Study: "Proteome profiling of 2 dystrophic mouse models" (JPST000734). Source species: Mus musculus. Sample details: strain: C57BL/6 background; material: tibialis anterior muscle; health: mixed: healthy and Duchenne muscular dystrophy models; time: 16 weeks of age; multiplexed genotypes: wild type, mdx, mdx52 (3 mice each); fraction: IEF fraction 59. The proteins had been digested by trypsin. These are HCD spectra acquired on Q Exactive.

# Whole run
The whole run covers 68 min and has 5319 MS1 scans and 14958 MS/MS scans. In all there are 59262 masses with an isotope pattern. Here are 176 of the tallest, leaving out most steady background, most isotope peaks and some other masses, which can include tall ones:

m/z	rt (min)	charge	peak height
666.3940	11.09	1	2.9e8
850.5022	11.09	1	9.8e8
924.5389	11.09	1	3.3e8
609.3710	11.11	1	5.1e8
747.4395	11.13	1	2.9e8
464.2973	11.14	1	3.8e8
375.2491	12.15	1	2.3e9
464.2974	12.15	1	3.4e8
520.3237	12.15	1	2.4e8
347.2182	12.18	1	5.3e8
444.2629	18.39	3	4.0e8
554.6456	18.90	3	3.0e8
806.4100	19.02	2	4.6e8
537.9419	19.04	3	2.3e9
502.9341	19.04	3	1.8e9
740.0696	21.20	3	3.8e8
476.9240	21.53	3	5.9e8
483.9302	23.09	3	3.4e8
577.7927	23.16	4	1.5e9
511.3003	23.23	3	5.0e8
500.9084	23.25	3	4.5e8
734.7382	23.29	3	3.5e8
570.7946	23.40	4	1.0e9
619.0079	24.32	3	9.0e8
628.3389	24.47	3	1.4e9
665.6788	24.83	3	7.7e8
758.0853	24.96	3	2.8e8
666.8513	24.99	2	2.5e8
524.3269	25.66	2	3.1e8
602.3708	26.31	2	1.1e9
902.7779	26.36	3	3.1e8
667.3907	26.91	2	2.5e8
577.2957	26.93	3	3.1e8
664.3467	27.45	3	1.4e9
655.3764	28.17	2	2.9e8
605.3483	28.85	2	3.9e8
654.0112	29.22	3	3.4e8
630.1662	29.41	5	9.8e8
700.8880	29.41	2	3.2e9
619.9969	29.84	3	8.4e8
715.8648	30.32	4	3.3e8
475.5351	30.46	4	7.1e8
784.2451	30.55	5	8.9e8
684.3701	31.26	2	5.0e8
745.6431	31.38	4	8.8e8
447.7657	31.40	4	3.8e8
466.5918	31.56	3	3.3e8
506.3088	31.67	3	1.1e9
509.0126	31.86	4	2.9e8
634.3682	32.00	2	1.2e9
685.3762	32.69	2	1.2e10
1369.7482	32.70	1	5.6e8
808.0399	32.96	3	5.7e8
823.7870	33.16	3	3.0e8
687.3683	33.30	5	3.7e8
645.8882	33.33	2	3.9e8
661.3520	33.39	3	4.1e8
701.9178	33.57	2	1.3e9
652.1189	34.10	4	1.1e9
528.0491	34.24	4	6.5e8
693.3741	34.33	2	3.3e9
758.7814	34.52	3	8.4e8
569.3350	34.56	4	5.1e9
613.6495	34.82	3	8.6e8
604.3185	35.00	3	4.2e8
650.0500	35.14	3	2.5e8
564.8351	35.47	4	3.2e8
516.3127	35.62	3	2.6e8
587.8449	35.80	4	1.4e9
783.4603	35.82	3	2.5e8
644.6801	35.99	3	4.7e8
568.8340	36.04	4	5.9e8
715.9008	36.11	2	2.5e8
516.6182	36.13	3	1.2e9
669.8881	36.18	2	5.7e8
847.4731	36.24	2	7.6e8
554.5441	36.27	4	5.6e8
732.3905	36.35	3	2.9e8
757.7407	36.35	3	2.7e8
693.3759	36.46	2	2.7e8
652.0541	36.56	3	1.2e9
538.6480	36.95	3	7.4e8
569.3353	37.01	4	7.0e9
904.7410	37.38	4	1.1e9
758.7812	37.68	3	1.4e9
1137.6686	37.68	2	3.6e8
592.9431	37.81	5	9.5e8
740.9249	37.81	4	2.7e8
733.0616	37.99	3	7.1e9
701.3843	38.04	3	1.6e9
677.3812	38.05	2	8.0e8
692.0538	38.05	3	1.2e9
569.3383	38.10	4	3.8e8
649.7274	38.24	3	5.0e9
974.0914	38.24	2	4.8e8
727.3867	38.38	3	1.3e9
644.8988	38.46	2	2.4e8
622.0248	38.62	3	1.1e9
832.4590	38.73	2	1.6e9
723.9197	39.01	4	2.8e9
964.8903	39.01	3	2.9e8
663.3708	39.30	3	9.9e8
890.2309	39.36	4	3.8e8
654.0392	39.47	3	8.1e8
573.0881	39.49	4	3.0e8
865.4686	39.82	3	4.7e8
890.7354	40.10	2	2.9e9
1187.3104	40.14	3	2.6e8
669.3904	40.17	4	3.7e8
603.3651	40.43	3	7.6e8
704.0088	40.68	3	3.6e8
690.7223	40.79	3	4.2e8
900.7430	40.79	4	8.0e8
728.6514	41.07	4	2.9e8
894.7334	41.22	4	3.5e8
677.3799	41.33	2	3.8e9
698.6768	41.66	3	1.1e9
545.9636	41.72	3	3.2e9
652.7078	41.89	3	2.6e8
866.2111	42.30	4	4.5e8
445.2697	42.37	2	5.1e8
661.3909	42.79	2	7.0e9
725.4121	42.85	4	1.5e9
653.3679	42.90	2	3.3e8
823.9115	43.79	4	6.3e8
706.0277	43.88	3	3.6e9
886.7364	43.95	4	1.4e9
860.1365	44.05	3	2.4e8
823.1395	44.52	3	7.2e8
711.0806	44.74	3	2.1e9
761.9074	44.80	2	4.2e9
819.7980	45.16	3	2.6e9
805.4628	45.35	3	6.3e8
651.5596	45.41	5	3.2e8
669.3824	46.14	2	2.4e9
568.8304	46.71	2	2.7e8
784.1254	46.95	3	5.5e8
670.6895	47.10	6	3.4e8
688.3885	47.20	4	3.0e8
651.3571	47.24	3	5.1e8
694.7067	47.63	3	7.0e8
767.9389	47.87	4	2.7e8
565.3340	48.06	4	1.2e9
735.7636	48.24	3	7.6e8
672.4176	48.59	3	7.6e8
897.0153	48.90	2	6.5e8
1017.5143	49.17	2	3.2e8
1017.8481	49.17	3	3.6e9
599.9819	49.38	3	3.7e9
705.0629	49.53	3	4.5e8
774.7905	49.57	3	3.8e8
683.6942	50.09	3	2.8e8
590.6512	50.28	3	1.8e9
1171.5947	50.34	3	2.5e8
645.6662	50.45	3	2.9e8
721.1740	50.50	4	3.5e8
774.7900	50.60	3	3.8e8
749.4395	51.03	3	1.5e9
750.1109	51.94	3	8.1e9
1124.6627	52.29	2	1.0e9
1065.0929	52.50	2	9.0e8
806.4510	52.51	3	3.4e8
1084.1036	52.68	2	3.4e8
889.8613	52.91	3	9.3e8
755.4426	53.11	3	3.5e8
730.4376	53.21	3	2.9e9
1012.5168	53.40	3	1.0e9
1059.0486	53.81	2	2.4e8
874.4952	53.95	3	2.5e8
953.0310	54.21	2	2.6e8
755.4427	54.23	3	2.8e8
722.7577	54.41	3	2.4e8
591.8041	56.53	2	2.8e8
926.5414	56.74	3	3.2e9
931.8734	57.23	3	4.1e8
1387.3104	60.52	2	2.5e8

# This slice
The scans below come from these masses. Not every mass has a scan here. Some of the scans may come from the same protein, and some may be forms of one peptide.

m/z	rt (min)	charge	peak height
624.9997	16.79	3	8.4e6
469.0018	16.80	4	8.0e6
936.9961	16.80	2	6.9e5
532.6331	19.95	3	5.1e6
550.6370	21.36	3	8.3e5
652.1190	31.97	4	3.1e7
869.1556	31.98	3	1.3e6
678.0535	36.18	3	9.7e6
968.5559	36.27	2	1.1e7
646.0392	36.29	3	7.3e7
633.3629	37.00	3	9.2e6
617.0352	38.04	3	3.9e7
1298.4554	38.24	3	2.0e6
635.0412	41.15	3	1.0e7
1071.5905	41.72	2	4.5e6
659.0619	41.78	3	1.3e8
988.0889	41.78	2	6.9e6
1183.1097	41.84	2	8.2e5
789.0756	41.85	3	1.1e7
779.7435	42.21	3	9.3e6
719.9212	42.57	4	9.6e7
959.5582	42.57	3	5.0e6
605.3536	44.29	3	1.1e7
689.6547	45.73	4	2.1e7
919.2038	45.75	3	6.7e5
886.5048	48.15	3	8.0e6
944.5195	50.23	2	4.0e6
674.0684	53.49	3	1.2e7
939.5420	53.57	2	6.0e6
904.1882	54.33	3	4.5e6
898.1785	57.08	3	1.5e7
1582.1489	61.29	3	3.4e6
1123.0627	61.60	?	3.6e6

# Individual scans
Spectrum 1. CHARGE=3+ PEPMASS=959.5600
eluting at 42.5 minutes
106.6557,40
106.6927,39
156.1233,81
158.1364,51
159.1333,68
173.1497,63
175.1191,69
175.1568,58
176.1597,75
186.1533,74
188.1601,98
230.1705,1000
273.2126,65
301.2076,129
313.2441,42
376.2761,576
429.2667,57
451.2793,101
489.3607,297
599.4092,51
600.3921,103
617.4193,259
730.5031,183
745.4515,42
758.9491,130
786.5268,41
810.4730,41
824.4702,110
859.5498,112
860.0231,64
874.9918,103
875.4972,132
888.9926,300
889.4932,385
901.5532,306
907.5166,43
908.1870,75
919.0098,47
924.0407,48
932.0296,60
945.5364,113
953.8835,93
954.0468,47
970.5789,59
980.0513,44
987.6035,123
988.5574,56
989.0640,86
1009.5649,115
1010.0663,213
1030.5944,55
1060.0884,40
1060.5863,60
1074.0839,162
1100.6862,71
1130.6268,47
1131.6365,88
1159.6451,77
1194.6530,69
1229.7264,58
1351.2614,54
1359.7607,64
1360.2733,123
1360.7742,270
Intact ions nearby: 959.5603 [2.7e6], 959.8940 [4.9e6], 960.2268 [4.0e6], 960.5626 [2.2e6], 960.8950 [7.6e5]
Peak identities: 230.1705 -> cleaved tag, 273.2126 -> a1, 301.2076 -> b1, 376.2761 -> y1, 429.2667 -> b2, 451.2793 -> b4(2+), 489.3607 -> y2, 599.4092 -> y3-H2O, 600.3921 -> y3-NH3, 617.4193 -> y3, 730.5031 -> y4, 758.9491 -> b7(2+), 786.5268 -> b3, 824.4702 -> b8(2+), 859.5498 -> y5, 888.9926 -> b9(2+), 889.4932 -> b9(2+) M+1, 901.5532 -> b4, 924.0407 -> y11(2+), 945.5364 -> b10(2+), 953.8835 -> p-NH3(3+), 970.5789 -> y6-NH3, 980.0513 -> y12-NH3(2+), 987.6035 -> y6, 988.5574 -> y12(2+), 989.0640 -> y12(2+) M+1, 1009.5649 -> b11(2+), 1010.0663 -> b11(2+) M+1, 1030.5944 -> b5, 1074.0839 -> b12(2+), 1100.6862 -> y7, 1130.6268 -> b13(2+), 1131.6365 -> a6, 1159.6451 -> b6, 1194.6530 -> b14(2+), 1229.7264 -> y8, 1360.7742 -> y9
Ranking:
  [TMT6plex]-AQK[TMT6plex]DEEK[TMT6plex]MEIQEIQLK[TMT6plex] (99%)
Protein: Tropomyosin alpha-1 chain (Tpm1, P58771)

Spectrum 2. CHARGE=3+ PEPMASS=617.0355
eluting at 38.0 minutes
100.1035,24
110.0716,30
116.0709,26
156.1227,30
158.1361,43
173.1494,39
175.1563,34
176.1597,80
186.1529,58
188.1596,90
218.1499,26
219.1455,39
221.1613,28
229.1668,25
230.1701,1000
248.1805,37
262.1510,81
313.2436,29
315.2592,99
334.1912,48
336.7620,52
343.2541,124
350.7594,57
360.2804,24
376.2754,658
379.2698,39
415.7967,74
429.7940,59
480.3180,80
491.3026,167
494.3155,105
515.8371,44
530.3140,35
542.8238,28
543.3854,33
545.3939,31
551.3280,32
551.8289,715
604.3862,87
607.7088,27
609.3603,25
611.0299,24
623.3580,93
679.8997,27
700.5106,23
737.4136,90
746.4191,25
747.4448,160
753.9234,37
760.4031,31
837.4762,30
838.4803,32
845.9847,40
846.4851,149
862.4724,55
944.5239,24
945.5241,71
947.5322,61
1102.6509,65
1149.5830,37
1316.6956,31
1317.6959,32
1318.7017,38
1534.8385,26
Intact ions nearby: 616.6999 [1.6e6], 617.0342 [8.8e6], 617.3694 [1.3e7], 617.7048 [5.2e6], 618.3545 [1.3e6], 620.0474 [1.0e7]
Peak identities: 230.1701 -> cleaved tag, 315.2592 -> a1, 343.2541 -> b1, 350.7594 -> b2(2+), 376.2754 -> y1, 379.2698 -> b3(2+), 429.7940 -> b4(2+), 491.3026 -> y2, 494.3155 -> b5(2+), 542.8238 -> b6-H2O(2+), 551.8289 -> b6(2+), 604.3862 -> y3, 611.0299 -> p-H2O(3+), 623.3580 -> b7(2+), 679.8997 -> b8(2+), 700.5106 -> b2, 737.4136 -> b9(2+), 747.4448 -> y4, 753.9234 -> y9(2+), 862.4724 -> y5, 1102.6509 -> b6, 1149.5830 -> y8
Ranking:
  [TMT6plex]-LK[TMT6plex]GTEDE[Methyl]LDK[TMT6plex] (90%)
Protein: Tropomyosin alpha-1 chain (Tpm1, P58771) (or a close relative)

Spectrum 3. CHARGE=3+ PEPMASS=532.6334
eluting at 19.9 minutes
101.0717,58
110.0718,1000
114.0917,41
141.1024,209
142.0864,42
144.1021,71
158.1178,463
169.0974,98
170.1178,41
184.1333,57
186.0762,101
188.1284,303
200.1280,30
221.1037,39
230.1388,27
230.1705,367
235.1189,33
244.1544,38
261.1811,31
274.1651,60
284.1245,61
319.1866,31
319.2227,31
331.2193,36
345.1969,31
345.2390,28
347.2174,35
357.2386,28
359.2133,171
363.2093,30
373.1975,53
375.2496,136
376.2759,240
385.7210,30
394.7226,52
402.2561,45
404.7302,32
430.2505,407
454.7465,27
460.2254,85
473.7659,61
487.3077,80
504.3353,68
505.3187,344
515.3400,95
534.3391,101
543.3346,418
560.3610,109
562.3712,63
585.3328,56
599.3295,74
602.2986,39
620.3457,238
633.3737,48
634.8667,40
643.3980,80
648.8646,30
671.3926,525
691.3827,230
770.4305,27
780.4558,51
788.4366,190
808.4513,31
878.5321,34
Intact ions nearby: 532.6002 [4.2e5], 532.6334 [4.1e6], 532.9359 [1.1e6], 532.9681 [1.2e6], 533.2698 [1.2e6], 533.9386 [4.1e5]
Peak identities: 101.0717 -> imm(Q), 110.0718 -> imm(H), 141.1024 -> int PA-CO, 169.0974 -> int PA, 230.1705 -> cleaved tag, 235.1189 -> int HP, 244.1544 -> y2-H2O(2+), 284.1245 -> int PAD, 331.2193 -> a1, 359.2133 -> b1, 376.2759 -> y1, 394.7226 -> y5(2+), 402.2561 -> a2, 404.7302 -> b5(2+), 430.2505 -> b2, 487.3077 -> y2-H2O, 505.3187 -> y2, 515.3400 -> a3, 543.3346 -> b3, 602.2986 -> b9-NH3(2+), 620.3457 -> y3, 643.3980 -> a4, 671.3926 -> b4, 691.3827 -> y4, 770.4305 -> y5-H2O, 780.4558 -> a5, 788.4366 -> y5, 808.4513 -> b5
Ranking:
  [TMT6plex]-EAIQHPADEK[TMT6plex] (99%)
Protein: CYFIP-related Rac1 interactor B (Cyrib, Q921M7)

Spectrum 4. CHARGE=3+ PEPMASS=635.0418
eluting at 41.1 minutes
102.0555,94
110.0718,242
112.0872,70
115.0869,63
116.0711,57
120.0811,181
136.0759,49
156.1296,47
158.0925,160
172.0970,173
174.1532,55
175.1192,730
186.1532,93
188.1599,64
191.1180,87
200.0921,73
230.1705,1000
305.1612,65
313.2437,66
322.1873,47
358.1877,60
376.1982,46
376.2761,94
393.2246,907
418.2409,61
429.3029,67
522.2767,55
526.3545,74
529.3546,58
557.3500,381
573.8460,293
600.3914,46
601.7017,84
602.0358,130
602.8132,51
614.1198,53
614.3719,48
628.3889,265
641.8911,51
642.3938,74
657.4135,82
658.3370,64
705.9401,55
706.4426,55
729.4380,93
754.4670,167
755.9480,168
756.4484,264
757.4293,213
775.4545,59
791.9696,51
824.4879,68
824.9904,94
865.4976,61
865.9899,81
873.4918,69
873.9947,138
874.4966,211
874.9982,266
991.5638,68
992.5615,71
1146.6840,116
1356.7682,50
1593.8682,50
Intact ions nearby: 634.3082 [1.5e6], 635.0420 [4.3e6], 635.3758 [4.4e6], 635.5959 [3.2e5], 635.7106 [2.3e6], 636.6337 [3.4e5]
Peak identities: 102.0555 -> imm(E), 112.0872 -> imm(R-NH3), 120.0811 -> imm(F), 158.0925 -> y1-NH3, 175.1192 -> y1, 230.1705 -> cleaved tag, 305.1612 -> y2-NH3, 322.1873 -> y2, 376.1982 -> y3-NH3, 393.2246 -> y3, 429.3029 -> int AK[TMT6plex], 526.3545 -> int PAK[TMT6plex], 529.3546 -> a2, 557.3500 -> b2, 573.8460 -> y8(2+), 600.3914 -> a3, 628.3889 -> b3, 641.8911 -> b7(2+), 642.3938 -> b7(2+) M+1, 657.4135 -> int AK[TMT6plex]ID, 729.4380 -> a4, 754.4670 -> int PAK[TMT6plex]ID, 755.9480 -> b9(2+), 756.4484 -> b9(2+) M+1, 757.4293 -> b4, 1146.6840 -> y8
Ranking:
  [TMT6plex]-VK[Succinyl]AEPAK[TMT6plex]IDAFR (90%)
Protein: Phosphoglycerate kinase 1 (Pgk1, P09411)

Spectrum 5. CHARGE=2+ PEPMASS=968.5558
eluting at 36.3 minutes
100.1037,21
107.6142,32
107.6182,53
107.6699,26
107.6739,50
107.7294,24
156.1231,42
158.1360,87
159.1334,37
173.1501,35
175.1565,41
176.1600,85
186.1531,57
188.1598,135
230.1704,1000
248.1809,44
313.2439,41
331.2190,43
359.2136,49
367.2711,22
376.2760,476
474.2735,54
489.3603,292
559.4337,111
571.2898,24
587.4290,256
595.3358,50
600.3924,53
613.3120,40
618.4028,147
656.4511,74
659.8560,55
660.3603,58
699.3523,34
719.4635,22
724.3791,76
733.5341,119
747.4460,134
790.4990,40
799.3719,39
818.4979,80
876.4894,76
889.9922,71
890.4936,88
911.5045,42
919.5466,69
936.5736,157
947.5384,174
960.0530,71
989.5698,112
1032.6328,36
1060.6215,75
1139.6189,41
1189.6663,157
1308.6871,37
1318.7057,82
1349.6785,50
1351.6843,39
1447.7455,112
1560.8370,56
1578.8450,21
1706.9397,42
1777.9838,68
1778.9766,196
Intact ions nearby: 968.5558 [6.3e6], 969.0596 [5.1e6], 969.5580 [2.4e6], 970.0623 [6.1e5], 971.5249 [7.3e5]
Peak identities: 230.1704 -> cleaved tag, 376.2760 -> y1, 489.3603 -> y2, 559.4337 -> a1, 587.4290 -> b1, 595.3358 -> b6(2+), 600.3924 -> y3-H2O, 618.4028 -> y3, 659.8560 -> b7(2+), 660.3603 -> b7(2+) M+1, 719.4635 -> a2, 724.3791 -> b8(2+), 790.4990 -> a3, 818.4979 -> b3, 876.4894 -> y5, 919.5466 -> a4, 947.5384 -> b4, 989.5698 -> y6, 1032.6328 -> a5, 1060.6215 -> b5, 1189.6663 -> b6, 1318.7057 -> b7, 1349.6785 -> y9, 1447.7455 -> b8, 1560.8370 -> b9
Ranking:
  [TMT6plex]-K[TMT6plex]C[Carbamidomethyl]AELEEELK[TMT6plex] (98%)
Protein: Tropomyosin alpha-1 chain (Tpm1, P58771)

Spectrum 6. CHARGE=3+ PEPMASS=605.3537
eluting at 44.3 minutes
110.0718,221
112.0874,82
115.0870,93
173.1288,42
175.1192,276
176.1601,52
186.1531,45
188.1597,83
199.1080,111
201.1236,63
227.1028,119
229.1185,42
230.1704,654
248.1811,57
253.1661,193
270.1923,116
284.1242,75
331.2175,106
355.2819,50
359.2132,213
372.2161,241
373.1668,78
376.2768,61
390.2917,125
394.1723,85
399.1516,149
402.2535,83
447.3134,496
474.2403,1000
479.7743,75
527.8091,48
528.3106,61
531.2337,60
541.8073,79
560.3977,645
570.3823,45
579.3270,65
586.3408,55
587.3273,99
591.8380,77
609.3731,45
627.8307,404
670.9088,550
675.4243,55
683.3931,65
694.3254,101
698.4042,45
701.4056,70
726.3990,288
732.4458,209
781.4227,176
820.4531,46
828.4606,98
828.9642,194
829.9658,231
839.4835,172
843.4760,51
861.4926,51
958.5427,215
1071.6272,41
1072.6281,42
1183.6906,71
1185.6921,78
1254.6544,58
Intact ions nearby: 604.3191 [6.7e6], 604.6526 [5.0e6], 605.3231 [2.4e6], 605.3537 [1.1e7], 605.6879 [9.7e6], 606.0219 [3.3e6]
Peak identities: -
Ranking: no peptide assigned

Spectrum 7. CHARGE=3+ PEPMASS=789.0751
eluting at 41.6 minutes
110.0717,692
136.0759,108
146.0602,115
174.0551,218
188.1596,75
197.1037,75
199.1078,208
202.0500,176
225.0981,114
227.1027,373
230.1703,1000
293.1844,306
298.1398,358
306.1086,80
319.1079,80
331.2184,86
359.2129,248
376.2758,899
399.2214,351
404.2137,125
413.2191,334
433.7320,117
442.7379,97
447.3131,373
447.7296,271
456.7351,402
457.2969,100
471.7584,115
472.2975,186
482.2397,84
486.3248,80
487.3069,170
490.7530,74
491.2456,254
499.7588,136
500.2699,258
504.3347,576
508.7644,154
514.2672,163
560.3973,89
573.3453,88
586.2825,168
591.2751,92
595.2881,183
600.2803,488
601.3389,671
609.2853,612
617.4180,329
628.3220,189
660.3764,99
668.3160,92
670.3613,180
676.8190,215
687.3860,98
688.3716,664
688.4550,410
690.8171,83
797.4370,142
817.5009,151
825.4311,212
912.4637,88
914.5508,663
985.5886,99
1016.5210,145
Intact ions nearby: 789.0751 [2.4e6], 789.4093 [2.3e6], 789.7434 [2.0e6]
Peak identities: 110.0717 -> imm(H), 136.0759 -> imm(Y), 197.1037 -> int SH-CO, 199.1078 -> int PE-CO, 225.0981 -> int SH, 227.1027 -> int PE, 230.1703 -> cleaved tag, 298.1398 -> int APE, 306.1086 -> int SW[Dioxidation], 331.2184 -> a1, 359.2129 -> b1, 376.2758 -> y1, 404.2137 -> b5-H2O(2+), 413.2191 -> b5(2+), 447.7296 -> b6-H2O(2+), 456.7351 -> b6(2+), 472.2975 -> b2, 486.3248 -> y2-H2O, 487.3069 -> y2-NH3, 491.2456 -> b7-H2O(2+), 504.3347 -> y2, 573.3453 -> a3, 600.2803 -> b8-H2O(2+), 601.3389 -> b3, 609.2853 -> b8(2+), 617.4180 -> y3, 660.3764 -> a4, 670.3613 -> b4-H2O, 688.3716 -> b4, 688.4550 -> y4, 690.8171 -> b9(2+), 797.4370 -> a5, 817.5009 -> y5, 825.4311 -> b5, 912.4637 -> b6, 914.5508 -> y6, 985.5886 -> y7
Ranking:
  [TMT6plex]-ELESHSSW[Dioxidation]YAPEALQK[TMT6plex] (90%)
Protein: Stromal interaction molecule 1 (Stim1, A0A1B0GRA5)

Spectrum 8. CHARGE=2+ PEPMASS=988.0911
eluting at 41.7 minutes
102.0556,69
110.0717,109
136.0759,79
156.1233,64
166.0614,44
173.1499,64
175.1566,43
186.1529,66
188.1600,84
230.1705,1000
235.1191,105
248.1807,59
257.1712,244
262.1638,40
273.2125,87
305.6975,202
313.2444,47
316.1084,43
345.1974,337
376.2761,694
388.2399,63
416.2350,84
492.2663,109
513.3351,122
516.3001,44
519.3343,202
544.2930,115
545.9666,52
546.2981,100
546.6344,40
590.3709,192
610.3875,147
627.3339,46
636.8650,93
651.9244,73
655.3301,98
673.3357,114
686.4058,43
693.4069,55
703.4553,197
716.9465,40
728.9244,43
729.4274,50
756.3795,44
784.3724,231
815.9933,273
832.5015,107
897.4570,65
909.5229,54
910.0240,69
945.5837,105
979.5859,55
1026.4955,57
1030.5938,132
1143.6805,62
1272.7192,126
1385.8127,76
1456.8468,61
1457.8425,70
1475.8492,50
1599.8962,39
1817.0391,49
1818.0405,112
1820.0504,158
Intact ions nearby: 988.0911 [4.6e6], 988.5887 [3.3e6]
Peak identities: 102.0556 -> imm(E), 230.1705 -> cleaved tag, 345.1974 -> b1, 376.2761 -> y1, 388.2399 -> a2, 416.2350 -> b2, 516.3001 -> a3, 519.3343 -> y2, 544.2930 -> b3, 590.3709 -> y3, 636.8650 -> b7(2+), 651.9244 -> y7(2+), 655.3301 -> b4-H2O, 673.3357 -> b4, 686.4058 -> int AQEK[TMT6plex], 693.4069 -> b8(2+), 703.4553 -> y4, 728.9244 -> b9(2+), 729.4274 -> b9(2+) M+1, 815.9933 -> y10(2+), 832.5015 -> y5, 945.5837 -> y6, 1030.5938 -> b5, 1143.6805 -> b6, 1272.7192 -> b7, 1385.8127 -> b8, 1456.8468 -> b9, 1457.8425 -> b9 M+1, 1599.8962 -> b10
Ranking:
  [TMT6plex]-DAQEK[TMT6plex]LELAE[Methyl]K[TMT6plex] (90%)
Protein: Tropomyosin alpha-1 chain (Tpm1, P58771) (or a close relative)

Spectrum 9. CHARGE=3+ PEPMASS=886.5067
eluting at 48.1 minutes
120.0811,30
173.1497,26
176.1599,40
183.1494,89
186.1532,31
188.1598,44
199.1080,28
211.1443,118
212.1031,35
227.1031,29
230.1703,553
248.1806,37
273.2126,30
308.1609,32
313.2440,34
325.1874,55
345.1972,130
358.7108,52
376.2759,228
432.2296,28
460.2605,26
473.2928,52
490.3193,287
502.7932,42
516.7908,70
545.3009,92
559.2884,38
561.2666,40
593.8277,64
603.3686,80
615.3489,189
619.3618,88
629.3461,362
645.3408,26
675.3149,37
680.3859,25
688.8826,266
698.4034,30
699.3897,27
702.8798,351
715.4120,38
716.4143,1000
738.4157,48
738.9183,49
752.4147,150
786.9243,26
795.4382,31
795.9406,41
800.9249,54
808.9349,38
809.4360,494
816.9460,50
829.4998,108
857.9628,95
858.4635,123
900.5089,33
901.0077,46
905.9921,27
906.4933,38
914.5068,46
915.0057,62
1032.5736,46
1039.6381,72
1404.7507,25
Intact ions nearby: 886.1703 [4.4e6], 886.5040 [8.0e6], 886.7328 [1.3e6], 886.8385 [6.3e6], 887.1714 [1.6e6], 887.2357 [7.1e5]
Peak identities: 120.0811 -> imm(F), 183.1494 -> int PL-CO, 199.1080 -> int PE-CO, 211.1443 -> int PL, 212.1031 -> int NP, 227.1031 -> int PE, 230.1703 -> cleaved tag, 325.1874 -> int NPL, 345.1972 -> b1, 358.7108 -> y4(2+), 376.2759 -> y1, 432.2296 -> b2, 473.2928 -> y2-NH3, 490.3193 -> y2, 516.7908 -> b5(2+), 545.3009 -> b6(2+), 561.2666 -> b3, 593.8277 -> b7(2+), 619.3618 -> y3, 629.3461 -> b8(2+), 675.3149 -> b4, 698.4034 -> y4-H2O, 699.3897 -> y4-NH3, 702.8798 -> b9(2+), 716.4143 -> y4, 752.4147 -> b10(2+), 800.9249 -> b11-NH3(2+), 809.4360 -> b11(2+), 829.4998 -> y5, 857.9628 -> b12(2+), 858.4635 -> b12(2+) M+1, 905.9921 -> b13-NH3(2+), 906.4933 -> b13-NH3(2+) M+1, 914.5068 -> b13(2+), 915.0057 -> b13(2+) M+1, 1032.5736 -> b5, 1039.6381 -> y7, 1404.7507 -> b9
Ranking:
  [TMT6plex]-DSENK[TMT6plex]GPAFVNPLIPENK[TMT6plex] via the M+1 peak (99%)
Protein: Acyl-coenzyme A thioesterase 9, mitochondrial (Acot9, Q9R0X4)

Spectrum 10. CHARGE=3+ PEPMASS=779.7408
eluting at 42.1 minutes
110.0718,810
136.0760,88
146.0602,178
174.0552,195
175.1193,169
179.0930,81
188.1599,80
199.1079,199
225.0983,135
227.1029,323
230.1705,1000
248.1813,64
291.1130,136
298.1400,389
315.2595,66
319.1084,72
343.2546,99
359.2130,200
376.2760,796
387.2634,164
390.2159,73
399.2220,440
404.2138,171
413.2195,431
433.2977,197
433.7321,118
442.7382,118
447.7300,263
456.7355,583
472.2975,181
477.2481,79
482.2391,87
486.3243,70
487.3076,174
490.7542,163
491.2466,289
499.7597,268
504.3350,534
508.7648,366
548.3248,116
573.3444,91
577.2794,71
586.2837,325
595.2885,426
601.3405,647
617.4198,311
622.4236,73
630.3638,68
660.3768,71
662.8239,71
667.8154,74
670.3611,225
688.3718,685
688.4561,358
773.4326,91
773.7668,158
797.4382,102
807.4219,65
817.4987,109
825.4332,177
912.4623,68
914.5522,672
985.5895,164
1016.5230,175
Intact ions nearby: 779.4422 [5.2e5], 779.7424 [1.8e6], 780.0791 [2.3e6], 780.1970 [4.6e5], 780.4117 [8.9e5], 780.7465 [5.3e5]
Against scan 7, this peptide measures about 28.00 Da lighter. The peaks in common include scan 7's b6(2+), y1, y2, y3, y4, y5, y6 and y7. Shifted by that mass, divided by the ion's charge: that scan's b8(2+) to 595.2885.
Peak identities: 110.0718 -> imm(H), 136.0760 -> imm(Y), 199.1079 -> int PE-CO, 225.0983 -> int SH, 227.1029 -> int PE, 230.1705 -> cleaved tag, 298.1400 -> int APE, 359.2130 -> b1, 376.2760 -> y1, 404.2138 -> b5-H2O(2+), 413.2195 -> b5(2+), 447.7300 -> b6-H2O(2+), 456.7355 -> b6(2+), 472.2975 -> b2, 486.3243 -> y2-H2O, 487.3076 -> y2-NH3, 491.2466 -> b7-H2O(2+), 504.3350 -> y2, 573.3444 -> a3, 586.2837 -> b8-H2O(2+), 595.2885 -> b8(2+), 601.3405 -> b3, 617.4198 -> y3, 660.3768 -> a4, 667.8154 -> b9-H2O(2+), 670.3611 -> b4-H2O, 688.3718 -> b4, 688.4561 -> y4, 797.4382 -> a5, 807.4219 -> b5-H2O, 817.4987 -> y5, 825.4332 -> b5, 912.4623 -> b6, 914.5522 -> y6, 985.5895 -> y7
Ranking:
  [TMT6plex]-ELESHSSW[Trp->Kynurenin]YAPEALQK[TMT6plex] (85%)
Protein: Stromal interaction molecule 1 (Stim1, A0A1B0GRA5)

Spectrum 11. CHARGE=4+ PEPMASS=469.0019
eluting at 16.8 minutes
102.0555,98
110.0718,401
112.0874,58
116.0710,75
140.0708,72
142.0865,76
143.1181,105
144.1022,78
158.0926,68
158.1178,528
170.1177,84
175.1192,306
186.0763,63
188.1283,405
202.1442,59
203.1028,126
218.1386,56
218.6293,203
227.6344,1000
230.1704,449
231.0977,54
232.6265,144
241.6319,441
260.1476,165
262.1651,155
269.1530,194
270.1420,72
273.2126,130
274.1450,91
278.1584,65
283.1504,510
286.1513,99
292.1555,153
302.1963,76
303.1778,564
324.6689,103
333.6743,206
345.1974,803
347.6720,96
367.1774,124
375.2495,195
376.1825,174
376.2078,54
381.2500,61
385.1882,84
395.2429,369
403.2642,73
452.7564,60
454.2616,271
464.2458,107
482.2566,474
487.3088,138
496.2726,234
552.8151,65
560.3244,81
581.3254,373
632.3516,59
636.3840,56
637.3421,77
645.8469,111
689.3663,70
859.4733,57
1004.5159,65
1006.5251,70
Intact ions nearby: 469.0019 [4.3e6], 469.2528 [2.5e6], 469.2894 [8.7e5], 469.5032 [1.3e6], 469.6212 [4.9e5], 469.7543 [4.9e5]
Peak identities: 102.0555 -> imm(E), 110.0718 -> imm(H), 112.0874 -> imm(R-NH3), 158.0926 -> y1-NH3, 175.1192 -> y1, 203.1028 -> int TE-CO, 230.1704 -> cleaved tag, 231.0977 -> int TE, 232.6265 -> b2-H2O(2+), 241.6319 -> b2(2+), 283.1504 -> b3-H2O(2+), 286.1513 -> y2-NH3, 292.1555 -> b3(2+), 303.1778 -> y2, 345.1974 -> b1, 347.6720 -> b4-H2O(2+), 376.1825 -> b5-H2O(2+), 385.1882 -> b5(2+), 395.2429 -> y4(2+), 452.7564 -> y5(2+), 454.2616 -> a2, 464.2458 -> b2-H2O, 482.2566 -> b2, 487.3088 -> int K[TMT6plex]E, 496.2726 -> y6(2+), 552.8151 -> y7(2+), 560.3244 -> int SDK[TMT6plex], 581.3254 -> y8(2+), 645.8469 -> y9(2+), 689.3663 -> int SDK[TMT6plex]E
Ranking:
  [TMT6plex]-DHTEGLSDK[TMT6plex]EQR (99%)
Protein: Methylmalonic aciduria type A homolog, mitochondrial (Mmaa, Q8C7H1)

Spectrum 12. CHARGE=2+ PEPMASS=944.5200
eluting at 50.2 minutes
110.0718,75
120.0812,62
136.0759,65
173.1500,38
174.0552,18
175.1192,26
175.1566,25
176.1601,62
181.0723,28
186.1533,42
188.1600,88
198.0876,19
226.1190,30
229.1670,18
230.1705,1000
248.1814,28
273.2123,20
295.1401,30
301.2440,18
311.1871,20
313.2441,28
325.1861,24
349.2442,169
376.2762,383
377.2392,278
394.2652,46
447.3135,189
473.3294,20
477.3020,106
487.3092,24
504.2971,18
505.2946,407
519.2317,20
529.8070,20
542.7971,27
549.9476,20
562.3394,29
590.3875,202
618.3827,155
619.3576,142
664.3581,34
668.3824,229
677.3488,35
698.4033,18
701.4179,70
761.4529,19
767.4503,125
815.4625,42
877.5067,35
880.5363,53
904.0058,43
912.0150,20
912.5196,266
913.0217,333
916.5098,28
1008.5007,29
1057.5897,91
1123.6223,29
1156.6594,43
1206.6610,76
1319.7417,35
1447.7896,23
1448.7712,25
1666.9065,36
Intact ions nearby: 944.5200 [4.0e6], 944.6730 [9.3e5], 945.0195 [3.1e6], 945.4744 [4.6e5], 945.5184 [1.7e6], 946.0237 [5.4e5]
Peak identities: 120.0812 -> imm(F), 136.0759 -> imm(Y), 230.1705 -> cleaved tag, 349.2442 -> a1, 376.2762 -> y1, 377.2392 -> b1, 477.3020 -> a2, 487.3092 -> y2-H2O, 505.2946 -> b2, 590.3875 -> a3, 618.3827 -> b3, 668.3824 -> y3, 701.4179 -> b4-CH4SO, 767.4503 -> y4, 815.4625 -> b5-CH4SO, 880.5363 -> y5, 912.5196 -> p-CH4SO(2+), 913.0217 -> p-CH4SO(2+) M+1, 1008.5007 -> b6, 1057.5897 -> b7-CH4SO, 1123.6223 -> y7, 1156.6594 -> b8-CH4SO, 1206.6610 -> y8-CH4SO, 1319.7417 -> y9-CH4SO, 1448.7712 -> b10-CH4SO
Ranking:
  [TMT6plex]-FQIM[Oxidation]NEIVYEK[TMT6plex] (99%)
Protein: U5 small nuclear ribonucleoprotein 200 kDa helicase (Snrnp200, Q6P4T2)

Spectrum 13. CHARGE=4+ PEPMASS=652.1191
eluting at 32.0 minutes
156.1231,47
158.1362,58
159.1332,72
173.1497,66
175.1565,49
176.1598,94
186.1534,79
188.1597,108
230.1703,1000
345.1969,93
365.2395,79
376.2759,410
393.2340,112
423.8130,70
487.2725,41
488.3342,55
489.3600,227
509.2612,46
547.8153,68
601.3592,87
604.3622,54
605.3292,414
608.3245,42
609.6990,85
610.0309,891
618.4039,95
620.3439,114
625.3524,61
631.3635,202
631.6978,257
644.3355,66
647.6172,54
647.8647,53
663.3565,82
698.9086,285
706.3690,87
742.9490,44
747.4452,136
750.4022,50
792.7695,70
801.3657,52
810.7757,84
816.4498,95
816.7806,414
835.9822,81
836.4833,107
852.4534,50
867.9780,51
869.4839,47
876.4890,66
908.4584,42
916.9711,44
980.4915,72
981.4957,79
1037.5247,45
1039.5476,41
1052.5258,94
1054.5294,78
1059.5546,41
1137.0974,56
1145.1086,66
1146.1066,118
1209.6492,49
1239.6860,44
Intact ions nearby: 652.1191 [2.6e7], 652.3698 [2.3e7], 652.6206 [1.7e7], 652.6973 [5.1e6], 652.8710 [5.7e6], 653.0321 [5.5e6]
Peak identities: 230.1703 -> cleaved tag, 365.2395 -> a1, 376.2759 -> y1, 393.2340 -> b1, 489.3600 -> y2, 547.8153 -> b5(2+), 605.3292 -> b6(2+), 608.3245 -> b3, 618.4039 -> y3, 620.3439 -> b9(3+), 647.6172 -> p-H2O(4+), 647.8647 -> p-NH3(4+), 663.3565 -> b10(3+), 698.9086 -> y7(2+), 706.3690 -> b11(3+), 747.4452 -> y4, 876.4890 -> y5, 1039.5476 -> y6, 1209.6492 -> b6
Ranking:
  [TMT6plex]-YSQK[TMT6plex]EDK[TMT6plex]YEEEIK[TMT6plex] (99%)
Protein: Tropomyosin alpha-1 chain (Tpm1, P58771) (or a close relative)

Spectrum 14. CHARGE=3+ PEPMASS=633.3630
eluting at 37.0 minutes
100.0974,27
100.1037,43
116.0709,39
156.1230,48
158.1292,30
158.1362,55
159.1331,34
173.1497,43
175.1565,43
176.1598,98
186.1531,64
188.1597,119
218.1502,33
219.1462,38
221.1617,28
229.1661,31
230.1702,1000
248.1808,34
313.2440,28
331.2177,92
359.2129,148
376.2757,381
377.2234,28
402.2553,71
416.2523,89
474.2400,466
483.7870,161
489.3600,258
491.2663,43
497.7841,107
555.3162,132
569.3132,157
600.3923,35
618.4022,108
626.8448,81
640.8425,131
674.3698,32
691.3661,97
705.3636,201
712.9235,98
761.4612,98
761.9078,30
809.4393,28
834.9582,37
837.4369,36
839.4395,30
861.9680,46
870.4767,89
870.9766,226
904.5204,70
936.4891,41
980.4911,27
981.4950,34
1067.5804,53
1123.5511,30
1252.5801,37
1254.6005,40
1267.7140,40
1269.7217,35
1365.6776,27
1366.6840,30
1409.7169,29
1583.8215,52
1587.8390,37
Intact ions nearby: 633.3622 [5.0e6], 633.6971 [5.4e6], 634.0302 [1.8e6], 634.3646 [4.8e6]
Compared with scan 13, the neutral mass is about 707.38 Da lighter. The peaks in common include scan 13's y1, y2 and y3.
Peak identities: 230.1702 -> cleaved tag, 331.2177 -> a1, 359.2129 -> b1, 376.2757 -> y1, 416.2523 -> b3(2+), 474.2400 -> b2, 489.3600 -> y2, 497.7841 -> b4(2+), 569.3132 -> b5(2+), 600.3923 -> y3-H2O, 618.4022 -> y3, 640.8425 -> b6(2+), 705.3636 -> b7(2+), 712.9235 -> y7(2+), 761.4612 -> y4, 761.9078 -> b8(2+), 904.5204 -> y5, 1067.5804 -> y6, 1409.7169 -> b7
Ranking:
  [TMT6plex]-EDK[TMT6plex]YE[Methyl]E[Methyl]EIK[TMT6plex] (90%)
Protein: Tropomyosin alpha-1 chain (Tpm1, P58771) (or a close relative)

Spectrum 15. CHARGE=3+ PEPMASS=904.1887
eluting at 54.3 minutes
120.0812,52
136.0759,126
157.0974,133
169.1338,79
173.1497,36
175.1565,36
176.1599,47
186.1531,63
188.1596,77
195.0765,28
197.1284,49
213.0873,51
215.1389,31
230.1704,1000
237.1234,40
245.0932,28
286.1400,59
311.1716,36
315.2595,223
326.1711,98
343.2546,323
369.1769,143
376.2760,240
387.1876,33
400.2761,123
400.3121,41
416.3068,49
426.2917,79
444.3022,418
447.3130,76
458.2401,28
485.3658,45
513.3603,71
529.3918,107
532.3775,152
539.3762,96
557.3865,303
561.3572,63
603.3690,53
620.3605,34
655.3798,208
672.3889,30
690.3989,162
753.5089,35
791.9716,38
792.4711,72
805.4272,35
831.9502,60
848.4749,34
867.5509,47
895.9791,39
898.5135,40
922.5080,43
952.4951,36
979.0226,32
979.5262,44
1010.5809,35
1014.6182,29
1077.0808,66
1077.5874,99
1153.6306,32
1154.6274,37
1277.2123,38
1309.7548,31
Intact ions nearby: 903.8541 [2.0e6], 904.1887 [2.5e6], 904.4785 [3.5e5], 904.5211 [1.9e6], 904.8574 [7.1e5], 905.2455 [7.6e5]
Peak identities: 120.0812 -> imm(F), 169.1338 -> int PV-CO, 197.1284 -> int PV, 215.1389 -> int TL, 230.1704 -> cleaved tag, 315.2595 -> a1, 343.2546 -> b1, 376.2760 -> y1, 387.1876 -> int VTAD, 416.3068 -> a2, 426.2917 -> b2-H2O, 444.3022 -> b2, 447.3130 -> y2, 529.3918 -> a3, 539.3762 -> b3-H2O, 557.3865 -> b3, 561.3572 -> y3, 620.3605 -> int DK[TMT6plex]F, 655.3798 -> y7(2+), 672.3889 -> y4-H2O, 690.3989 -> y4, 753.5089 -> b5, 805.4272 -> y5, 848.4749 -> y11(2+), 898.5135 -> p-NH3(3+), 952.4951 -> y6, 979.5262 -> y13(2+), 1077.5874 -> y15(2+), 1309.7548 -> y7
Ranking:
  [TMT6plex]-ITLPVDFVTADK[TMT6plex]FDENAK[TMT6plex] (90%)
Protein: Phosphoglycerate kinase 1 (Pgk1, P09411)

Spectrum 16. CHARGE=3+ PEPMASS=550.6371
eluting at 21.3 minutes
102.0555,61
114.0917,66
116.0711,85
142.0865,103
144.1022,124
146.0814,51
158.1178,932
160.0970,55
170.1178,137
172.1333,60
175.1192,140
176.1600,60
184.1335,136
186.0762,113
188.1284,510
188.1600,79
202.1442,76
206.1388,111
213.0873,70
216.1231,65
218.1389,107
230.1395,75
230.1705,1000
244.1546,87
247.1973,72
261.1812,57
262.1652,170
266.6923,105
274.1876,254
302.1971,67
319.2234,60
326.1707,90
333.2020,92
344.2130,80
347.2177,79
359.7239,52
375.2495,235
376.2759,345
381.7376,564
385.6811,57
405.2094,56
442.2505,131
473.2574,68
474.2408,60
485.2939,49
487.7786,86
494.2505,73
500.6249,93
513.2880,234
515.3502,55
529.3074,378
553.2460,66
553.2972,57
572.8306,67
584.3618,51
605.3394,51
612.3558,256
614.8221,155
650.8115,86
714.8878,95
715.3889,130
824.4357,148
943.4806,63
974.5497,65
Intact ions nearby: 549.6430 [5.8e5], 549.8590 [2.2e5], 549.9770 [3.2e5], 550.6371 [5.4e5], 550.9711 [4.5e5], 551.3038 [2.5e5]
Peak identities: 102.0555 -> imm(E), 230.1705 -> cleaved tag, 266.6923 -> y2(2+), 376.2759 -> y1, 381.7376 -> y4(2+), 442.2505 -> b2-CH4SO, 487.7786 -> y6(2+), 513.2880 -> b3-CH4SO, 515.3502 -> y2-NH3, 529.3074 -> p-CH4SO(3+), 572.8306 -> y8(2+), 612.3558 -> b4-CH4SO, 824.4357 -> b6-CH4SO, 974.5497 -> y6
Ranking:
  [TMT6plex]-M[Oxidation]EAVPDTERK[TMT6plex] (90%)
Protein: (E3-independent) E2 ubiquitin-conjugating enzyme UBE2O (Ube2o, Q6ZPJ3)

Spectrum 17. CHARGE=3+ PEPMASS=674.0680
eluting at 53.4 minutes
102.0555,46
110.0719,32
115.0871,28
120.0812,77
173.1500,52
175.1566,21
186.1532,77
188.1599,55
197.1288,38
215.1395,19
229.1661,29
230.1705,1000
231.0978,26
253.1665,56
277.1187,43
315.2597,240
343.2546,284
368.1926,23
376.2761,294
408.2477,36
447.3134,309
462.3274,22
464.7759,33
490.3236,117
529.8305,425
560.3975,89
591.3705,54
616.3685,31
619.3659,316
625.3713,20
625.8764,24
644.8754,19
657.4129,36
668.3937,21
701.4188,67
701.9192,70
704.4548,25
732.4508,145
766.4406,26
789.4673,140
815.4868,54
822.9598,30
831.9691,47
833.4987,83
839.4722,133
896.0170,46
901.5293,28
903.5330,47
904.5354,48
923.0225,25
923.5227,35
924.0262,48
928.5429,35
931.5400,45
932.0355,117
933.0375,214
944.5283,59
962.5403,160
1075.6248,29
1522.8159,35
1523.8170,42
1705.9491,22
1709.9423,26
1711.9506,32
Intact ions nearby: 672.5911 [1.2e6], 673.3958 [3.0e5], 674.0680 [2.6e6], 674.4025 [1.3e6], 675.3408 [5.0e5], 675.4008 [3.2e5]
Peak identities: 102.0555 -> imm(E), 120.0812 -> imm(F), 197.1288 -> int LT-H2O, 215.1395 -> int LT, 230.1705 -> cleaved tag, 231.0978 -> int TE, 277.1187 -> int FE, 315.2597 -> a1, 343.2546 -> b1, 376.2761 -> y1, 447.3134 -> y2, 462.3274 -> a2, 464.7759 -> y6-NH3(2+), 490.3236 -> b2, 529.8305 -> y7(2+), 560.3975 -> y3, 591.3705 -> a3, 616.3685 -> b8(2+), 619.3659 -> b3, 644.8754 -> y9(2+), 657.4129 -> y4-NH3, 668.3937 -> p-NH3(3+), 701.4188 -> y10(2+), 701.9192 -> y10(2+) M+1, 704.4548 -> a4, 732.4508 -> b4, 789.4673 -> y5, 815.4868 -> b5-H2O, 822.9598 -> b12(2+), 833.4987 -> b5, 839.4722 -> y12(2+), 928.5429 -> y6-NH3, 944.5283 -> b6-H2O, 962.5403 -> b6, 1075.6248 -> b7
Ranking:
  [TMT6plex]-IFELTELRDNLAK[TMT6plex] (99%)
Protein: Homer protein homolog 1 (Homer1, Q9Z2Y3)

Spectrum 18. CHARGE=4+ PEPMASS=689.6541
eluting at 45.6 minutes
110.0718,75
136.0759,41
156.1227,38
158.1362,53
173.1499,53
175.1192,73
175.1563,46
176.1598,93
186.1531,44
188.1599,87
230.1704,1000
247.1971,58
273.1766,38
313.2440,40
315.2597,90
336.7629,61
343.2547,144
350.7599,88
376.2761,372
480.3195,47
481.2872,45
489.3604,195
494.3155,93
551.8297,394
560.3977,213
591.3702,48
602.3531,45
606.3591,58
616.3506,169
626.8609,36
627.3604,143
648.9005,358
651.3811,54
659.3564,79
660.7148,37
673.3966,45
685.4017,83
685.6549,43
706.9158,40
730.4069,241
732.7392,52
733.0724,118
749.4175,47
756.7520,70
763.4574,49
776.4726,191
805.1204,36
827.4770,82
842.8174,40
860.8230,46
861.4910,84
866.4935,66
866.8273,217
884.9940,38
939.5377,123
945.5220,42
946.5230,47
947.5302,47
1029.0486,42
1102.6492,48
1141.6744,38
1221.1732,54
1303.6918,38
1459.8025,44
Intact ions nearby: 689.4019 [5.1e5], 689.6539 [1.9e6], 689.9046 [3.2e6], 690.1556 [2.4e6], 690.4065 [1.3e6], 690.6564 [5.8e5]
Against scan 2, the neutral mass is about 906.50 Da heavier. Shared peaks include that scan's b1, b2(2+), b5(2+), b6, b6(2+) and y1.
Peak identities: 136.0759 -> imm(Y), 230.1704 -> cleaved tag, 315.2597 -> a1, 343.2547 -> b1, 350.7599 -> b2(2+), 376.2761 -> y1, 489.3604 -> y2, 494.3155 -> b5(2+), 551.8297 -> b6(2+), 560.3977 -> y3, 606.3591 -> b10(3+), 616.3506 -> b7(2+), 648.9005 -> y7(2+), 660.7148 -> b11(3+), 685.4017 -> p-NH3(4+), 685.6549 -> p-NH3(4+) M+1, 730.4069 -> b9(2+), 732.7392 -> b13(3+), 733.0724 -> b13(3+) M+1, 776.4726 -> y5, 805.1204 -> y15(3+), 827.4770 -> y10(2+), 884.9940 -> y11(2+), 939.5377 -> y6, 1102.6492 -> b6, 1459.8025 -> b9
Ranking:
  [TMT6plex]-LK[TMT6plex]GTEDELDK[TMT6plex]YSEALK[TMT6plex] (99%)
Protein: Tropomyosin alpha-1 chain (Tpm1, P58771) (or a close relative)

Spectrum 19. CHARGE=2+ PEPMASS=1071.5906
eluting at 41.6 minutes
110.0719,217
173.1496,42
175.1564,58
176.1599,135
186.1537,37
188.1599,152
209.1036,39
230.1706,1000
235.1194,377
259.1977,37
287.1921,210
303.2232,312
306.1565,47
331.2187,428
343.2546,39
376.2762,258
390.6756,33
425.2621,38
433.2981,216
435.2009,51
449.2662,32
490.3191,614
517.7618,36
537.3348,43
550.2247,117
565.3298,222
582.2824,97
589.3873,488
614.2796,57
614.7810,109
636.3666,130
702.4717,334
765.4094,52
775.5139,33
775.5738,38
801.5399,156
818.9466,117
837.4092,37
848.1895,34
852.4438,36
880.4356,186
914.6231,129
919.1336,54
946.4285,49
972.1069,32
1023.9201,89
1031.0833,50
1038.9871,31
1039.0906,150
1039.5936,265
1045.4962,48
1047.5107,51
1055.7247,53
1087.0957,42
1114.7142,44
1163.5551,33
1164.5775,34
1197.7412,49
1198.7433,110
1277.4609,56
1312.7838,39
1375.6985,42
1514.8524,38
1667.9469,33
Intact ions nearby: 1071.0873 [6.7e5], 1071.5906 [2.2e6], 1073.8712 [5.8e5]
Peak identities: 110.0719 -> imm(H), 209.1036 -> int HA, 230.1706 -> cleaved tag, 235.1194 -> int PH, 303.2232 -> a1, 306.1565 -> int PHA, 331.2187 -> b1, 376.2762 -> y1, 433.2981 -> y2, 435.2009 -> int PHAE, 490.3191 -> y3, 537.3348 -> a3, 550.2247 -> int PHAED, 565.3298 -> b3, 589.3873 -> y4, 614.2796 -> b9(2+), 614.7810 -> b9(2+) M+1, 636.3666 -> b4, 702.4717 -> y5, 765.4094 -> b5, 801.5399 -> y6, 852.4438 -> a6, 880.4356 -> b6, 914.6231 -> y7, 1039.0906 -> p-CH4SO(2+), 1039.5936 -> p-CH4SO(2+) M+1, 1163.5551 -> b9-CH4SO, 1197.7412 -> y10-CH4SO, 1198.7433 -> y10-CH4SO M+1, 1375.6985 -> b11-CH4SO
Ranking:
  [TMT6plex]-TPHAEDM[Oxidation]AELVIVGGK[TMT6plex] via the M+1 peak (99%)
Protein: Cadherin-13 (Cdh13, Q9WTR5)

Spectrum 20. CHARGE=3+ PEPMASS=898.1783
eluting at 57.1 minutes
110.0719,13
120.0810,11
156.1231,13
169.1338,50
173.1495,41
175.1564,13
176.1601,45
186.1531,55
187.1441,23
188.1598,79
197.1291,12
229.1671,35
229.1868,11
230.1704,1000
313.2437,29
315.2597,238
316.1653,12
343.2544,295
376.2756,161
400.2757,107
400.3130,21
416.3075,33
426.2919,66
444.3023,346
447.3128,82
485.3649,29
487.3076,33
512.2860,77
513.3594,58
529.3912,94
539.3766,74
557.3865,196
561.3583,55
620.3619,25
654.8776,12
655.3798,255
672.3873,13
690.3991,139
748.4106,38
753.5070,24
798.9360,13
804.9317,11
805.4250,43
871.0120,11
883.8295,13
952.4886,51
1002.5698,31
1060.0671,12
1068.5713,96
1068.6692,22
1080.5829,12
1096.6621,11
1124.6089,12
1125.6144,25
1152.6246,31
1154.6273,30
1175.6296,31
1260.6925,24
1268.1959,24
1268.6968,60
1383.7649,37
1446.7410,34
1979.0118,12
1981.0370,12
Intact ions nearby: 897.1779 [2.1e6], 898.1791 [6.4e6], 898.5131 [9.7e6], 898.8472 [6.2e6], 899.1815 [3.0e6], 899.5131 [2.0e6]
Relative to scan 15, this peptide measures about 18.03 Da lighter. Shared peaks include that scan's b5, y1, y2, y3, y4, y5, y6 and y7(2+). Moved by the same mass, divided by the ion's charge: scan 15's y15(2+) to 1068.5713.
Peak identities: 120.0810 -> imm(F), 169.1338 -> int PV-CO, 197.1291 -> int PV, 230.1704 -> cleaved tag, 315.2597 -> a1, 343.2544 -> b1, 376.2756 -> y1, 416.3075 -> a2, 426.2919 -> b2-H2O, 444.3023 -> b2, 447.3128 -> y2, 529.3912 -> a3, 539.3766 -> b3-H2O, 557.3865 -> b3, 561.3583 -> y3, 620.3619 -> int DK[TMT6plex]F, 655.3798 -> y7(2+), 672.3873 -> y4-H2O, 690.3991 -> y4, 748.4106 -> y9(2+), 753.5070 -> b5, 798.9360 -> y10(2+), 805.4250 -> y5, 871.0120 -> b12(2+), 952.4886 -> y6, 1060.0671 -> y15-NH3(2+), 1068.5713 -> y15(2+), 1068.6692 -> a8, 1096.6621 -> b8, 1175.6296 -> y17(2+), 1383.7649 -> b11
Ranking:
  [TMT6plex]-ITLPVD[Dehydrated]FVTADK[TMT6plex]FDENAK[TMT6plex] (85%)
Protein: Phosphoglycerate kinase 1 (Pgk1, P09411)

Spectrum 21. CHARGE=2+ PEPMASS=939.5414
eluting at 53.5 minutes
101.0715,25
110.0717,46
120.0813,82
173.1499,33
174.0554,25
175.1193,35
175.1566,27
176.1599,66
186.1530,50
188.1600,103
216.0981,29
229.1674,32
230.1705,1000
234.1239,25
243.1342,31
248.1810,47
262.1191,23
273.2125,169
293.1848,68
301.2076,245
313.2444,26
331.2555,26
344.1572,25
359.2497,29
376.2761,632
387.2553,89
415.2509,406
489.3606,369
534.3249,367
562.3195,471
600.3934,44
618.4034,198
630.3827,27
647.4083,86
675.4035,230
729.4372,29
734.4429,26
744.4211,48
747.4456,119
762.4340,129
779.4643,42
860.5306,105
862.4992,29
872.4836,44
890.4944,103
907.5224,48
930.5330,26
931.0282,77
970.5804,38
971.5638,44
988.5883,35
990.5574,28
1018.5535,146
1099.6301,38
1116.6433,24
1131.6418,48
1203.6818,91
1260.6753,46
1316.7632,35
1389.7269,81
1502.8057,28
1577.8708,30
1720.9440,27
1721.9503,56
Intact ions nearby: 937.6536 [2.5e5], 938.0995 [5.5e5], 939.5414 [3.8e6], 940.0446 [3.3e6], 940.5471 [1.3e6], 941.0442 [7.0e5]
Peak identities: 101.0715 -> imm(Q), 120.0813 -> imm(F), 216.0981 -> int SQ, 230.1705 -> cleaved tag, 234.1239 -> int NF-CO, 243.1342 -> int LE, 262.1191 -> int NF, 273.2125 -> a1, 301.2076 -> b1, 344.1572 -> int SQQ, 359.2497 -> y1-NH3, 376.2761 -> y1, 387.2553 -> a2, 415.2509 -> b2, 489.3606 -> y2, 534.3249 -> a3, 562.3195 -> b3, 600.3934 -> y3-H2O, 618.4034 -> y3, 647.4083 -> a4, 675.4035 -> b4, 729.4372 -> y4-H2O, 734.4429 -> a5, 744.4211 -> b5-H2O, 747.4456 -> y4, 762.4340 -> b5, 860.5306 -> y5, 862.4992 -> a6, 872.4836 -> b6-H2O, 890.4944 -> b6, 930.5330 -> p-H2O(2+), 931.0282 -> p-NH3(2+), 970.5804 -> y6-H2O, 971.5638 -> y6-NH3, 988.5883 -> y6, 990.5574 -> a7, 1018.5535 -> b7, 1099.6301 -> y7-NH3, 1116.6433 -> y7, 1131.6418 -> b8, 1203.6818 -> y8, 1260.6753 -> b9, 1316.7632 -> y9, 1389.7269 -> b10, 1502.8057 -> b11, 1577.8708 -> y11
Ranking:
  [TMT6plex]-ANFLSQQLEEIK[TMT6plex] (99%)
Protein: Filamin-A-interacting protein 1 (Filip1, Q9CS72)

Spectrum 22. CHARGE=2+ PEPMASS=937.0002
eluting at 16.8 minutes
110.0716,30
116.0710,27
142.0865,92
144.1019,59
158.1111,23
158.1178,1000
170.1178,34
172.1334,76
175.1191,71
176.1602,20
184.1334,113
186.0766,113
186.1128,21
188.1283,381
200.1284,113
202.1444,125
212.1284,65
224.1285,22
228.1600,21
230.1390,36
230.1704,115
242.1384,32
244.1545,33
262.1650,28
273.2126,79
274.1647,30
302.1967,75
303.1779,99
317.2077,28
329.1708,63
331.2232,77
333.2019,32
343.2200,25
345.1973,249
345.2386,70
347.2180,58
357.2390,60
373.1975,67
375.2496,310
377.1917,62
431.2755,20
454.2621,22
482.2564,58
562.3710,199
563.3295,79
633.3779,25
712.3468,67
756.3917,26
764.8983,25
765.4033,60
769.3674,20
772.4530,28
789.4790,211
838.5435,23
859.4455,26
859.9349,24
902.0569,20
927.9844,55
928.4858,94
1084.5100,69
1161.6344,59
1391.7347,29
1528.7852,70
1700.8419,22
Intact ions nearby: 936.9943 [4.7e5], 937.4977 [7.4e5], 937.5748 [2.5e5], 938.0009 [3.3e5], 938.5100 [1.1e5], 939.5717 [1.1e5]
The same neutral mass as scan 11, at another charge and at about the same time. Recurring here: that scan's b1, b2, y1 and y2.
Peak identities: 110.0716 -> imm(H), 175.1191 -> y1, 230.1704 -> cleaved tag, 303.1779 -> y2, 345.1973 -> b1, 454.2621 -> a2, 482.2564 -> b2, 712.3468 -> b4, 756.3917 -> y11-NH3(2+), 764.8983 -> y11(2+), 769.3674 -> b5, 772.4530 -> y4-NH3, 789.4790 -> y4, 927.9844 -> p-H2O(2+), 928.4858 -> p-NH3(2+), 1084.5100 -> b8, 1161.6344 -> y8, 1391.7347 -> y10, 1528.7852 -> y11
Ranking:
  [TMT6plex]-DHTEGLSDK[TMT6plex]EQR (99%)
Protein: Methylmalonic aciduria type A homolog, mitochondrial (Mmaa, Q8C7H1)

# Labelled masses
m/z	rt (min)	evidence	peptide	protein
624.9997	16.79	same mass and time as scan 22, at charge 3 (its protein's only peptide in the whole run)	[TMT6plex]-DHTEGLSDK[TMT6plex]EQR	Mmaa (rests on one peptide)
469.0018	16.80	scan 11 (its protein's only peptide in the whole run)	[TMT6plex]-DHTEGLSDK[TMT6plex]EQR	Mmaa (rests on one peptide)
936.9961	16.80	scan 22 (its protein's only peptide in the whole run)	[TMT6plex]-DHTEGLSDK[TMT6plex]EQR	Mmaa (rests on one peptide)
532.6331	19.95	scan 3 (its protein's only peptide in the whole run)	[TMT6plex]-EAIQHPADEK[TMT6plex]	Cyrib (rests on one peptide)
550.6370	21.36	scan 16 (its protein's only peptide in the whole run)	[TMT6plex]-M[Oxidation]EAVPDTERK[TMT6plex]	Ube2o (rests on one peptide)
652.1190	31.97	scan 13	[TMT6plex]-YSQK[TMT6plex]EDK[TMT6plex]YEEEIK[TMT6plex]	Tpm1 (or a close relative)
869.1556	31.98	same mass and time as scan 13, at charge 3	[TMT6plex]-YSQK[TMT6plex]EDK[TMT6plex]YEEEIK[TMT6plex]	Tpm1 (or a close relative)
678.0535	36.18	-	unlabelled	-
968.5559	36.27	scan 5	[TMT6plex]-K[TMT6plex]C[Carbamidomethyl]AELEEELK[TMT6plex]	Tpm1
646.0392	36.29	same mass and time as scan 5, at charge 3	[TMT6plex]-K[TMT6plex]C[Carbamidomethyl]AELEEELK[TMT6plex]	Tpm1
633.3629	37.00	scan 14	[TMT6plex]-EDK[TMT6plex]YE[Methyl]E[Methyl]EIK[TMT6plex]	Tpm1 (or a close relative)
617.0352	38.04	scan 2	[TMT6plex]-LK[TMT6plex]GTEDE[Methyl]LDK[TMT6plex]	Tpm1 (or a close relative)
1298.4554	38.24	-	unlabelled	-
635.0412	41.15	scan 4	[TMT6plex]-VK[Succinyl]AEPAK[TMT6plex]IDAFR	Pgk1
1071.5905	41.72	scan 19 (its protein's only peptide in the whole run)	[TMT6plex]-TPHAEDM[Oxidation]AELVIVGGK[TMT6plex] via the M+1 peak	Cdh13 (rests on one peptide)
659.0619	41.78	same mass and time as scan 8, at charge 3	[TMT6plex]-DAQEK[TMT6plex]LELAE[Methyl]K[TMT6plex]	Tpm1 (or a close relative)
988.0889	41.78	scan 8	[TMT6plex]-DAQEK[TMT6plex]LELAE[Methyl]K[TMT6plex]	Tpm1 (or a close relative)
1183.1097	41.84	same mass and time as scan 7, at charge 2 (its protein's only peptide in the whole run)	[TMT6plex]-ELESHSSW[Dioxidation]YAPEALQK[TMT6plex]	Stim1 (rests on one peptide)
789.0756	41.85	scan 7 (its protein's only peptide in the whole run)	[TMT6plex]-ELESHSSW[Dioxidation]YAPEALQK[TMT6plex]	Stim1 (rests on one peptide)
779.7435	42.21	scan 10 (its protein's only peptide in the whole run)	[TMT6plex]-ELESHSSW[Trp->Kynurenin]YAPEALQK[TMT6plex]	Stim1 (rests on one peptide)
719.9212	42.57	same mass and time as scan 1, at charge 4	[TMT6plex]-AQK[TMT6plex]DEEK[TMT6plex]MEIQEIQLK[TMT6plex]	Tpm1
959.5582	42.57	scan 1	[TMT6plex]-AQK[TMT6plex]DEEK[TMT6plex]MEIQEIQLK[TMT6plex]	Tpm1
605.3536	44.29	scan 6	unlabelled	-
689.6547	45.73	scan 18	[TMT6plex]-LK[TMT6plex]GTEDELDK[TMT6plex]YSEALK[TMT6plex]	Tpm1 (or a close relative)
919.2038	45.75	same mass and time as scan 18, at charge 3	[TMT6plex]-LK[TMT6plex]GTEDELDK[TMT6plex]YSEALK[TMT6plex]	Tpm1 (or a close relative)
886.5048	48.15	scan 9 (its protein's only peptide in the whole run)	[TMT6plex]-DSENK[TMT6plex]GPAFVNPLIPENK[TMT6plex] via the M+1 peak	Acot9 (rests on one peptide)
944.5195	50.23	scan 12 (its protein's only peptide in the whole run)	[TMT6plex]-FQIM[Oxidation]NEIVYEK[TMT6plex]	Snrnp200 (rests on one peptide)
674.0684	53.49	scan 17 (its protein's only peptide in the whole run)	[TMT6plex]-IFELTELRDNLAK[TMT6plex]	Homer1 (rests on one peptide)
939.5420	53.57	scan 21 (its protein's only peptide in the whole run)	[TMT6plex]-ANFLSQQLEEIK[TMT6plex]	Filip1 (rests on one peptide)
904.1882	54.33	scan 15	[TMT6plex]-ITLPVDFVTADK[TMT6plex]FDENAK[TMT6plex]	Pgk1
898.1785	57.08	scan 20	[TMT6plex]-ITLPVD[Dehydrated]FVTADK[TMT6plex]FDENAK[TMT6plex]	Pgk1
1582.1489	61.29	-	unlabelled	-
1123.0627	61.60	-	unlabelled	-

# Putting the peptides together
- Scans 1, 2, 5, 8, 13, 14 and 18: 7 peptides of Tropomyosin alpha-1 chain (Tpm1, P58771). These scans cover residues 50-76, 134-149, 189-198 and 214-226 of its 284 residues. 5 of the peptides could also come from a close relative.
- Scans 4, 15 and 20: 2 peptides of Phosphoglycerate kinase 1 (Pgk1, P09411). These scans cover residues 140-151 and 280-297 of its 417 residues.